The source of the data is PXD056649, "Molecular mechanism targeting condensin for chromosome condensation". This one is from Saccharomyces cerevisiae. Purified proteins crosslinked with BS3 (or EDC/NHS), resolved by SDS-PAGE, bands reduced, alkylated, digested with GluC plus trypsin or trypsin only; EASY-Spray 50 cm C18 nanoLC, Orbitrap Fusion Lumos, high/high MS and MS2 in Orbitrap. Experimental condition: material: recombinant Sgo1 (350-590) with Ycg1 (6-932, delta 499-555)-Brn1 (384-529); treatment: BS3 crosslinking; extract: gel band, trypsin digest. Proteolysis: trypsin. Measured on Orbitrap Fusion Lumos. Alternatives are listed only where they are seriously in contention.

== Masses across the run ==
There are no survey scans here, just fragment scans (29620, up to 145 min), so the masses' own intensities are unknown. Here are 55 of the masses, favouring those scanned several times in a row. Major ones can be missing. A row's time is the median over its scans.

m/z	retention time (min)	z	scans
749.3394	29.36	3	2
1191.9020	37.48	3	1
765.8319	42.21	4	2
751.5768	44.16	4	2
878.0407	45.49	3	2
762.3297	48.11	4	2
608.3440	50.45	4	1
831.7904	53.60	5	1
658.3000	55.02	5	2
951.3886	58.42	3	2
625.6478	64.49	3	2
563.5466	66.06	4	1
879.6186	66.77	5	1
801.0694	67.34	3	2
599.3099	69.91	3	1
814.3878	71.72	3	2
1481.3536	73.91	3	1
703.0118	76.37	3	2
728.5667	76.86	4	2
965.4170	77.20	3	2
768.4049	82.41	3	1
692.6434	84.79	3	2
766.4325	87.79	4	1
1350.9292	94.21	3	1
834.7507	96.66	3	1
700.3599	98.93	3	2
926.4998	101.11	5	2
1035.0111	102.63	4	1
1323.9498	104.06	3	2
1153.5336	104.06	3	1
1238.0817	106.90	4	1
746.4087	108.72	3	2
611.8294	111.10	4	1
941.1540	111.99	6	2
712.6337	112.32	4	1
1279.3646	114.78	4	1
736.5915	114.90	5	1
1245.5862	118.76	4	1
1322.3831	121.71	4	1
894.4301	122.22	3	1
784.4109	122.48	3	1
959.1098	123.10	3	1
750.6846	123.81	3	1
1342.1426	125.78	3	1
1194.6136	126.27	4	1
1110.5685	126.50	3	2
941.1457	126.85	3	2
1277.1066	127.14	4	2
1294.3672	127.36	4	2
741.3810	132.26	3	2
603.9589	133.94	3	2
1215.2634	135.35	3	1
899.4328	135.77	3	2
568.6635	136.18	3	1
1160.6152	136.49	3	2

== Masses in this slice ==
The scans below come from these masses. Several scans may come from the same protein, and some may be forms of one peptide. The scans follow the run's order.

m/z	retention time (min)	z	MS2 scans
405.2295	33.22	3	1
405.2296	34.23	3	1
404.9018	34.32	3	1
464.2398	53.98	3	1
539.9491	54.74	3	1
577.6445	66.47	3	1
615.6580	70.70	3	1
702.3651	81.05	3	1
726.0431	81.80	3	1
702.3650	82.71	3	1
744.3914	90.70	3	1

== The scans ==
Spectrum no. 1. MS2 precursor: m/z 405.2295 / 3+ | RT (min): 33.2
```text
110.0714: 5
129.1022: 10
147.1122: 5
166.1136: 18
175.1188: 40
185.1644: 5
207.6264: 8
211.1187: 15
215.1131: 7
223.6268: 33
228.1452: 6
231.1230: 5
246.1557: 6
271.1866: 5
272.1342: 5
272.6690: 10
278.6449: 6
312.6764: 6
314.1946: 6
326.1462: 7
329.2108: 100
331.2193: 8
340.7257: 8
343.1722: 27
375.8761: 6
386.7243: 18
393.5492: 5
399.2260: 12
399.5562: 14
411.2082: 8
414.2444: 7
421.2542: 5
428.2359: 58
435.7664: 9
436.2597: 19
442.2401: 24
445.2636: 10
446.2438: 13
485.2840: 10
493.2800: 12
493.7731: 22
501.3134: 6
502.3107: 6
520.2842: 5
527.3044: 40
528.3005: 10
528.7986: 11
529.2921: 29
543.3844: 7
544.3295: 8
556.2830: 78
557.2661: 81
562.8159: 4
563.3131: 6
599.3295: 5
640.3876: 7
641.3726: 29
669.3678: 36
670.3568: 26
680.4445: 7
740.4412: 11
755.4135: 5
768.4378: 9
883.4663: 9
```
Fragment annotation: 166.1136 -> y2++, 175.1188 -> y1, 211.1187 -> b2-NH3, 228.1452 -> b2, 272.1342 -> internal RD, 272.6690 -> y4++, 314.1946 -> y2-NH3, 326.1462 -> b3-NH3, 329.2108 -> y5++, 331.2193 -> y2, 343.1722 -> b3, 386.7243 -> y6++, 399.2260 -> precursor-H2O+++, 399.5562 -> precursor-NH3+++, 414.2444 -> a4, 428.2359 -> y3-NH3, 436.2597 -> y7++, 442.2401 -> b4, 445.2636 -> y3, 493.7731 -> y8++, 520.2842 -> b9++, 527.3044 -> y4-NH3, 544.3295 -> y4, 557.2661 -> b5, 562.8159 -> y9-H2O++, 563.3131 -> y9-NH3++, 640.3876 -> y5-NH3, 670.3568 -> b6, 755.4135 -> y6-NH3, 883.4663 -> b8
Interpretation: ARDVN(+0.98)IVNRR [almost certain]

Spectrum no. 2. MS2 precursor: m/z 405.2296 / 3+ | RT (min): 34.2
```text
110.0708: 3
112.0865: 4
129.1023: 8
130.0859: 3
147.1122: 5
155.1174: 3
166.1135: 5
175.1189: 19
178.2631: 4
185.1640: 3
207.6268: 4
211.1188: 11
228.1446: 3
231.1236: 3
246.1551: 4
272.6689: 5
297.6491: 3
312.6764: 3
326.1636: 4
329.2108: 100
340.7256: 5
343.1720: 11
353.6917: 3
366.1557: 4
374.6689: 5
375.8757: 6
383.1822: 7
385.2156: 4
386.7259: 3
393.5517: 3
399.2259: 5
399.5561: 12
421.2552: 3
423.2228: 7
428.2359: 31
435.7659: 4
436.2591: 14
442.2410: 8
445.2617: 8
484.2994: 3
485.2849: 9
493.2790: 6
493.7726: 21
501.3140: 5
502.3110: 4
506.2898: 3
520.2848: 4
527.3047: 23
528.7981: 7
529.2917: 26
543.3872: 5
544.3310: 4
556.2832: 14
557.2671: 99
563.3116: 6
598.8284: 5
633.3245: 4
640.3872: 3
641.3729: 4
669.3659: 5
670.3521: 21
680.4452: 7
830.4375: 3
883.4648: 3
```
Same precursor as scan 1. Recurring here: that scan's y2++, y3, y4, y4++, y5++, y6++, y7++ and y8++.
Fragment annotation: 112.0865 -> immonium R-NH3, 166.1135 -> y2++, 175.1189 -> y1, 211.1188 -> b2-NH3, 228.1446 -> b2, 272.6689 -> y4++, 329.2108 -> y5++, 343.1720 -> b3, 385.2156 -> b7++, 386.7259 -> y6++, 399.2259 -> precursor-H2O+++, 399.5561 -> precursor-NH3+++, 428.2359 -> y3-NH3, 436.2591 -> y7++, 442.2410 -> b4, 445.2617 -> y3, 493.7726 -> y8++, 520.2848 -> b9++, 527.3047 -> y4-NH3, 544.3310 -> y4, 557.2671 -> b5, 563.3116 -> y9-NH3++, 640.3872 -> y5-NH3, 670.3521 -> b6, 883.4648 -> b8
Interpretation: ARDVN(+0.98)IVNRR [almost certain]

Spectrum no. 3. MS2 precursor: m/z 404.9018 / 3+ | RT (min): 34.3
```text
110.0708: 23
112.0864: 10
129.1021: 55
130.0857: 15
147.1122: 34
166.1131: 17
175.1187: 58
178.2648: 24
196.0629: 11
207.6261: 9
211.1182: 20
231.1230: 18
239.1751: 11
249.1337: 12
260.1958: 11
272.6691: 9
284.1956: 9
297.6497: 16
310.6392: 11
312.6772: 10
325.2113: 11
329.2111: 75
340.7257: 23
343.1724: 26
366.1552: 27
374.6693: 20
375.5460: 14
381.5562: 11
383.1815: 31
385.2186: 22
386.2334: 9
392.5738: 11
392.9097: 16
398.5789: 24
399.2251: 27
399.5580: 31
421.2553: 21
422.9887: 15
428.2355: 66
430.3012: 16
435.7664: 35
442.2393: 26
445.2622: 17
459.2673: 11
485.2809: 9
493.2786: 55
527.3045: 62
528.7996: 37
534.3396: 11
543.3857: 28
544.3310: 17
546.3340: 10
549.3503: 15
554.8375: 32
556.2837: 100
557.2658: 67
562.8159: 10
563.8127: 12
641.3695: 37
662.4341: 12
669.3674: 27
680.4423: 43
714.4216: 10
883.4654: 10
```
Compared with scan 1, this peptide measures about 0.98 Da lighter. Recurring here: scan 1's b3, b4, y1, y2++, y3, y4, y4++ and y5++. Moved by the same mass, divided by the ion's charge: scan 1's b5 to 556.2837, b6 to 669.3674, y6++ to 386.2334, y7++ to 435.7664, y8++ to 493.2786.
Fragment annotation: 112.0864 -> immonium R-NH3, 166.1131 -> y2++, 175.1187 -> y1, 211.1182 -> b2-NH3, 272.6691 -> y4++, 329.2111 -> y5++, 343.1724 -> b3, 386.2334 -> y6++, 399.2251 -> precursor-NH3+++, 399.5580 -> precursor-NH3+++ M+1, 428.2355 -> y3-NH3, 435.7664 -> y7++, 442.2393 -> b4, 445.2622 -> y3, 493.2786 -> y8++, 527.3045 -> y4-NH3, 544.3310 -> y4, 556.2837 -> b5, 562.8159 -> y9-NH3++, 641.3695 -> a6, 669.3674 -> b6
Interpretation: ARDVNIVNRR [almost certain]

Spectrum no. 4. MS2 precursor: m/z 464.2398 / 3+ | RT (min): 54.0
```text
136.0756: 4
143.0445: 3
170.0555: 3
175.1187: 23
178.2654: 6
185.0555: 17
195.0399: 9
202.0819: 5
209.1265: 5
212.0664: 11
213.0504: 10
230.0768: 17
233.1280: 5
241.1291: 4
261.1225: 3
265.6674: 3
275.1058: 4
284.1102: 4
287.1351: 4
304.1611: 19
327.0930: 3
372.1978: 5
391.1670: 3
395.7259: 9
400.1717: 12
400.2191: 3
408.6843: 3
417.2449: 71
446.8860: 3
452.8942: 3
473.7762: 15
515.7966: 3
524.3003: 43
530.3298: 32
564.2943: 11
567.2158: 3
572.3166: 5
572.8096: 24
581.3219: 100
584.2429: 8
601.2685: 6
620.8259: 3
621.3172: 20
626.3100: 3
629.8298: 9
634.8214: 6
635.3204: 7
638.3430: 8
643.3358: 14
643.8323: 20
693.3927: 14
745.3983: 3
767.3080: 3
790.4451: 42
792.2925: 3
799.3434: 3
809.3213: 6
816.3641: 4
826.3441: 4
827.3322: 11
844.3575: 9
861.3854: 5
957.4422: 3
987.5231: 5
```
Fragment annotation: 136.0756 -> immonium Y, 175.1187 -> y1, 202.0819 -> a2, 209.1265 -> y3++, 212.0664 -> b2-H2O, 213.0504 -> b2-NH3, 230.0768 -> b2, 233.1280 -> internal PY-CO, 261.1225 -> internal PY, 265.6674 -> y4++, 287.1351 -> y2-NH3, 304.1611 -> y2, 327.0930 -> b3-NH3, 372.1978 -> internal NTR, 395.7259 -> y6++, 400.2191 -> y3-NH3, 417.2449 -> y3, 473.7762 -> y7++, 524.3003 -> y8++, 530.3298 -> y4, 572.3166 -> y9-H2O++, 572.8096 -> y9-NH3++, 581.3219 -> y9++, 584.2429 -> b5-NH3, 601.2685 -> b5, 629.8298 -> y10-NH3++, 638.3430 -> y10++, 693.3927 -> y5, 790.4451 -> y6, 844.3575 -> b7-NH3, 861.3854 -> b7, 957.4422 -> b8-NH3
Interpretation: DNNTRPYILER [almost certain]

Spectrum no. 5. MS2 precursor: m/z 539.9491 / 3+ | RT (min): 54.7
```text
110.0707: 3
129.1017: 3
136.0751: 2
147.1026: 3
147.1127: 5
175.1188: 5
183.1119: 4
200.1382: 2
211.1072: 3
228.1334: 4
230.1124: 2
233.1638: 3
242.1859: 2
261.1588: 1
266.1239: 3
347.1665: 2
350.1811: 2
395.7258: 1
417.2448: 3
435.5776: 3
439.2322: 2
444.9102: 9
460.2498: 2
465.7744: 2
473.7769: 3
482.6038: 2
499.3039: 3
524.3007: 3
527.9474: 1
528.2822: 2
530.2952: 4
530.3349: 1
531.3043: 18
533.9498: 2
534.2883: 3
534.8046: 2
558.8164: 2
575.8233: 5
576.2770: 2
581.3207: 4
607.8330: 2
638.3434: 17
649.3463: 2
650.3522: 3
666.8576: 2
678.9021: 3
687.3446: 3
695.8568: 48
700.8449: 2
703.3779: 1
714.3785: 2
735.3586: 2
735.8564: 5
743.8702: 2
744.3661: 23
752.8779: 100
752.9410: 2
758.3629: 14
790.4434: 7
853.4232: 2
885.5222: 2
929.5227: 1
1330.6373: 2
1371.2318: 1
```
Relative to scan 4, the neutral mass is about 227.13 Da heavier. Recurring here: that scan's y1, y3, y6, y6++, y7++, y8++, y9++ and y10++.
Fragment annotation: 136.0751 -> immonium Y, 175.1188 -> y1, 200.1382 -> a2, 211.1072 -> b2-NH3, 228.1334 -> b2, 395.7258 -> y6++, 417.2448 -> y3, 473.7769 -> y7++, 524.3007 -> y8++, 533.9498 -> precursor-H2O+++, 534.2883 -> precursor-H2O+++ M+1, 581.3207 -> y9++, 638.3434 -> y10++, 687.3446 -> y11-NH3++, 695.8568 -> y11++, 743.8702 -> y12-H2O++, 744.3661 -> y12-NH3++, 752.8779 -> y12++, 790.4434 -> y6, 929.5227 -> y7-NH3
Interpretation: INDNNTRPYILER [almost certain]

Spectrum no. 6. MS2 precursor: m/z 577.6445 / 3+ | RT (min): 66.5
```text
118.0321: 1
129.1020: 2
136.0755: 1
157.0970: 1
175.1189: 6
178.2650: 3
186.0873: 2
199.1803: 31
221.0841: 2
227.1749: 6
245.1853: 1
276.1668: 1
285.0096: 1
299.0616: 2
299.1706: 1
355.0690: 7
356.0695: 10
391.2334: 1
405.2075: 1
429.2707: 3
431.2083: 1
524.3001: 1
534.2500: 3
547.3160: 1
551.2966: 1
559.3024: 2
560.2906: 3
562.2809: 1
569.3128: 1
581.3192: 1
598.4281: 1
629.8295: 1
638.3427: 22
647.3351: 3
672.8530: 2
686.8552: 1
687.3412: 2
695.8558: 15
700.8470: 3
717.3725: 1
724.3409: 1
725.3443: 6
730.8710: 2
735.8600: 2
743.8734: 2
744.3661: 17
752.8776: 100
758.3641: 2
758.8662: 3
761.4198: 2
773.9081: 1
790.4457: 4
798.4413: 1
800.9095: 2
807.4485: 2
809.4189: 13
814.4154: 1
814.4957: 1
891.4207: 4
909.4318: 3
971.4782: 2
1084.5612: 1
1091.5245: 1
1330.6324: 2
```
Against scan 5, this peptide measures about 113.09 Da heavier. Shared peaks include scan 5's y1, y6, y8++, y9++, y10++, y11++ and y12++.
Fragment annotation: 136.0755 -> immonium Y, 175.1189 -> y1, 199.1803 -> a2, 227.1749 -> b2, 524.3001 -> y8++, 581.3192 -> y9++, 629.8295 -> y10-NH3++, 638.3427 -> y10++, 686.8552 -> y11-H2O++, 687.3412 -> y11-NH3++, 695.8558 -> y11++, 743.8734 -> y12-H2O++, 744.3661 -> y12-NH3++, 752.8776 -> y12++, 790.4457 -> y6, 800.9095 -> y13-NH3++, 809.4189 -> y13++
Interpretation: LINDNNTRPYILER [almost certain]

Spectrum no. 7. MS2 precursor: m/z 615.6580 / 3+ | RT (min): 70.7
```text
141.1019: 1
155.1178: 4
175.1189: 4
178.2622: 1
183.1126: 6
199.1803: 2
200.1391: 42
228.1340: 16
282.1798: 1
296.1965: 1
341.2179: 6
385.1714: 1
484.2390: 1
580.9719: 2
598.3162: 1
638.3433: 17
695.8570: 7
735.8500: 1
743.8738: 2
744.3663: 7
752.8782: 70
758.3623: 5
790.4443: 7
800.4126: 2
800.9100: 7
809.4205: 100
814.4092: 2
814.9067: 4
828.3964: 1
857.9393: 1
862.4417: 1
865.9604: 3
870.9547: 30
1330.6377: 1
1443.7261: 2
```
Relative to scan 6, this peptide measures about 114.04 Da heavier. Recurring here: that scan's y1, y6, y10++, y11++, y12++ and y13++. Moved by the same mass: that scan's b2 to 341.2179 (b3 here).
Fragment annotation: 175.1189 -> y1, 200.1391 -> a2, 228.1340 -> b2, 341.2179 -> b3, 638.3433 -> y10++, 695.8570 -> y11++, 743.8738 -> y12-H2O++, 744.3663 -> y12-NH3++, 752.8782 -> y12++, 790.4443 -> y6, 800.4126 -> y13-H2O++, 800.9100 -> y13-NH3++, 809.4205 -> y13++, 865.9604 -> y14++
Interpretation: NLINDNNTRPYILER [almost certain]

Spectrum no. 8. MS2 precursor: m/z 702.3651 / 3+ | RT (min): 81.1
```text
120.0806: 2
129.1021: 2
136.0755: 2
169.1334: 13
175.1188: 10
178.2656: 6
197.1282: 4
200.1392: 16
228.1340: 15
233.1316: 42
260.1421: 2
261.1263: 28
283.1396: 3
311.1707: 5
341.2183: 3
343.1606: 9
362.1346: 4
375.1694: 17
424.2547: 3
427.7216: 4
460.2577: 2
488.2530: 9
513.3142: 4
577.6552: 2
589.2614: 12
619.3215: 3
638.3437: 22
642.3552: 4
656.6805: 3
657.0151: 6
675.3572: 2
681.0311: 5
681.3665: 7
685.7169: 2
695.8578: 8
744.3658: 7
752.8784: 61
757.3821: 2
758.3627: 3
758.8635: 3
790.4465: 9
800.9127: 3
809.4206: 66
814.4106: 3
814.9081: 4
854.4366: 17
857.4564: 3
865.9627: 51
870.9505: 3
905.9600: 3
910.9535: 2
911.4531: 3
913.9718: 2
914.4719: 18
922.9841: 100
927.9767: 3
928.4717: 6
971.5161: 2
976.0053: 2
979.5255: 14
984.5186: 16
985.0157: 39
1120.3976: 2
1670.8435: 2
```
Compared with scan 7, this peptide measures about 260.12 Da heavier. Shared peaks include that scan's y1, y6, y10++, y11++, y12++, y13++ and y14++. Shifted by that mass: scan 7's b2 to 488.2530 (b4 here).
Fragment annotation: 136.0755 -> immonium Y, 175.1188 -> y1, 197.1282 -> b2-CH4SO, 200.1392 -> internal LN-CO, 228.1340 -> internal LN, 233.1316 -> a2, 261.1263 -> b2, 311.1707 -> b3-CH4SO, 341.2183 -> internal LNL, 343.1606 -> internal IND, 375.1694 -> b3, 424.2547 -> b4-CH4SO, 460.2577 -> a4, 488.2530 -> b4, 638.3437 -> y10++, 681.0311 -> precursor-CH4SO+++, 681.3665 -> precursor-CH4SO+++ M+1, 695.8578 -> y11++, 744.3658 -> y12-NH3++, 752.8784 -> y12++, 790.4465 -> y6, 800.9127 -> y13-NH3++, 809.4206 -> y13++, 857.4564 -> y14-NH3++, 865.9627 -> y14++, 913.9718 -> y15-H2O++, 914.4719 -> y15-NH3++, 922.9841 -> y15++, 979.5255 -> y16++, 1670.8435 -> b14-H2O
Interpretation: M(+15.99)LNLINDNNTRPYILER [almost certain]

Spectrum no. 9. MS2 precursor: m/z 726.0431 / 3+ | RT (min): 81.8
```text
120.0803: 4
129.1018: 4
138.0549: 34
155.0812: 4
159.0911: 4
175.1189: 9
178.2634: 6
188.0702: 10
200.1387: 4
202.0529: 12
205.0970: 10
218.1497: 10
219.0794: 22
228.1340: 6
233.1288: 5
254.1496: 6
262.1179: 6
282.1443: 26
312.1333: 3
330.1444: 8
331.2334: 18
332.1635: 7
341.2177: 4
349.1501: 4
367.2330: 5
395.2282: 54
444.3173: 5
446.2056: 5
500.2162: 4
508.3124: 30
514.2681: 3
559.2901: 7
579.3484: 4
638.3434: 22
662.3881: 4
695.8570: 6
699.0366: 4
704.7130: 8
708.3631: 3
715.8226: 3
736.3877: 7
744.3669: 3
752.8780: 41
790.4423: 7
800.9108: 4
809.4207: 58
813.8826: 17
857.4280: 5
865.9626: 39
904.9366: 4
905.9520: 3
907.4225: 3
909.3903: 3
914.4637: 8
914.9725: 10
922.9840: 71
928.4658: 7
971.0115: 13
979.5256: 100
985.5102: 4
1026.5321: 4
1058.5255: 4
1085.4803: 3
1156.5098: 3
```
Relative to scan 8, this peptide measures about 71.03 Da heavier. Recurring here: scan 8's y6, y10++, y11++, y12++, y13++, y14++, y15++ and y16++. Moved by the same mass: scan 8's b2 to 332.1635 (b3 here), b3 to 446.2056 (b4 here), b4 to 559.2901 (b5 here).
Fragment annotation: 155.0812 -> b2-CH4SO, 175.1189 -> y1, 200.1387 -> internal LN-CO, 219.0794 -> b2, 228.1340 -> internal LN, 332.1635 -> b3, 341.2177 -> internal LNL, 446.2056 -> b4, 559.2901 -> b5, 638.3434 -> y10++, 695.8570 -> y11++, 704.7130 -> precursor-CH4SO+++, 744.3669 -> y12-NH3++, 752.8780 -> y12++, 790.4423 -> y6, 800.9108 -> y13-NH3++, 809.4207 -> y13++, 865.9626 -> y14++, 914.4637 -> y15-NH3++, 914.9725 -> y15-NH3++ M+1, 922.9840 -> y15++, 928.4658 -> b16-NH3++, 971.0115 -> y16-NH3++, 979.5256 -> y16++
Interpretation: AM(+15.99)LNLINDNNTRPYILER [almost certain]

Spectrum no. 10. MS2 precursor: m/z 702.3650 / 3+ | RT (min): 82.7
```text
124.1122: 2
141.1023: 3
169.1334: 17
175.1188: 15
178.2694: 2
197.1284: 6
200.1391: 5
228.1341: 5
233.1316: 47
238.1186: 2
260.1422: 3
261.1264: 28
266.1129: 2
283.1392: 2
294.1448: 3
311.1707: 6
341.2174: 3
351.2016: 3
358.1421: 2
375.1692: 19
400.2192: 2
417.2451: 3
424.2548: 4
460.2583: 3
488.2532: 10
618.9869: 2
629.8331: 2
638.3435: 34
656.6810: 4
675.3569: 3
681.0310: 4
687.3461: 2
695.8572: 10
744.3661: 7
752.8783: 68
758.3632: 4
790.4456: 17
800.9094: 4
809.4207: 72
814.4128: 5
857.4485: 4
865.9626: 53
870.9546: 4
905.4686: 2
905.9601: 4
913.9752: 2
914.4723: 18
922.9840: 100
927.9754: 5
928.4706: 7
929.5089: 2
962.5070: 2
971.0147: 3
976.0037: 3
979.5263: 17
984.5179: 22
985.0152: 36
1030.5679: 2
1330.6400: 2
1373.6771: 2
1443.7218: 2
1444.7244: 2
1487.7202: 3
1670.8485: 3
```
Same precursor as scan 8, but 2 min later. Recurring here: scan 8's y6, y10++, y11++, y12++, y13++, y14++, y15++ and y16++.
Fragment annotation: 175.1188 -> y1, 197.1284 -> b2-CH4SO, 200.1391 -> internal LN-CO, 228.1341 -> internal LN, 233.1316 -> a2, 261.1264 -> b2, 311.1707 -> b3-CH4SO, 341.2174 -> internal LNL, 358.1421 -> b3-NH3, 375.1692 -> b3, 400.2192 -> y3-NH3, 417.2451 -> y3, 424.2548 -> b4-CH4SO, 460.2583 -> a4, 488.2532 -> b4, 629.8331 -> y10-NH3++, 638.3435 -> y10++, 681.0310 -> precursor-CH4SO+++, 687.3461 -> y11-NH3++, 695.8572 -> y11++, 744.3661 -> y12-NH3++, 752.8783 -> y12++, 790.4456 -> y6, 800.9094 -> y13-NH3++, 809.4207 -> y13++, 857.4485 -> y14-NH3++, 865.9626 -> y14++, 913.9752 -> y15-H2O++, 914.4723 -> y15-NH3++, 922.9840 -> y15++, 971.0147 -> y16-NH3++, 979.5263 -> y16++, 1030.5679 -> y8-NH3, 1373.6771 -> y11-NH3, 1487.7202 -> y12-NH3
Interpretation: M(+15.99)LNLINDNNTRPYILER [almost certain]

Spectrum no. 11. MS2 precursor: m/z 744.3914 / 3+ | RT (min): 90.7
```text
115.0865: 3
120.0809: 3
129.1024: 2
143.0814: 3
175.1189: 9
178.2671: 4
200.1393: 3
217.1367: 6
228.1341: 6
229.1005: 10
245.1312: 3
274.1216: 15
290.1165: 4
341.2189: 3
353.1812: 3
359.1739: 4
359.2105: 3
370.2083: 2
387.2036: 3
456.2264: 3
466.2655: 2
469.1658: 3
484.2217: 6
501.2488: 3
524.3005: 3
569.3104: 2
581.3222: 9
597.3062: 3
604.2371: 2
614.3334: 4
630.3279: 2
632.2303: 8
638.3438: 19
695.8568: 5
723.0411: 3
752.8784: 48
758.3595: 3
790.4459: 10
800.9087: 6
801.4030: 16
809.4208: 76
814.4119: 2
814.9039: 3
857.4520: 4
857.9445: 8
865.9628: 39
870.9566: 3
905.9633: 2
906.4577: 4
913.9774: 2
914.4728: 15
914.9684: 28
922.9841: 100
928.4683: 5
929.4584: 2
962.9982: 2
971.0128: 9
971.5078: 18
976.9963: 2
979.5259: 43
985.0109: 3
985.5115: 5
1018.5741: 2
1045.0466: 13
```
Against scan 7, this peptide measures about 386.20 Da heavier. The peaks in common include scan 7's y1, y6, y10++, y11++, y12++, y13++ and y14++. Shifted by that mass: that scan's b2 to 614.3334 (b6 here).
Fragment annotation: 115.0865 -> a2, 143.0814 -> b2, 175.1189 -> y1, 200.1393 -> internal LN-CO, 217.1367 -> internal ML-CO, 228.1341 -> internal LN, 245.1312 -> internal ML, 274.1216 -> b3, 341.2189 -> internal LNL, 359.1739 -> internal MLN, 359.2105 -> a4, 387.2036 -> b4, 484.2217 -> b5-NH3, 501.2488 -> b5, 524.3005 -> y8++, 581.3222 -> y9++, 597.3062 -> b6-NH3, 614.3334 -> b6, 638.3438 -> y10++, 695.8568 -> y11++, 752.8784 -> y12++, 790.4459 -> y6, 800.9087 -> y13-NH3++, 809.4208 -> y13++, 857.4520 -> y14-NH3++, 865.9628 -> y14++, 913.9774 -> y15-H2O++, 914.4728 -> y15-NH3++, 914.9684 -> y15-NH3++ M+1, 922.9841 -> y15++, 971.0128 -> y16-NH3++, 971.5078 -> y16-NH3++ M+1, 979.5259 -> y16++, 1045.0466 -> y17++
Interpretation: AAMLNLINDNNTRPYILER [almost certain]

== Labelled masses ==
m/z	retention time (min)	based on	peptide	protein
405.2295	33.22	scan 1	ARDVN(+0.98)IVNRR	YCG1
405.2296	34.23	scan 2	ARDVN(+0.98)IVNRR	YCG1
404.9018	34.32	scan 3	ARDVNIVNRR	YCG1
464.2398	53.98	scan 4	DNNTRPYILER	YCG1
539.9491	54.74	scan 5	INDNNTRPYILER	YCG1
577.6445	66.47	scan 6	LINDNNTRPYILER	YCG1
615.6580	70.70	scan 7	NLINDNNTRPYILER	YCG1
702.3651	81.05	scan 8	M(+15.99)LNLINDNNTRPYILER	YCG1
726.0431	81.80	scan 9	AM(+15.99)LNLINDNNTRPYILER	YCG1
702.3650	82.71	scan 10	M(+15.99)LNLINDNNTRPYILER	YCG1
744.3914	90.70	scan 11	AAMLNLINDNNTRPYILER	YCG1

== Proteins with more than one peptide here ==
- Scans 1, 2, 3, 4, 5, 6, 7, 8, 9, 10 and 11: 8 peptides of Condensin complex subunit 3 (YCG1, Q06680). These scans cover residues 225-253 of its 1035 residues.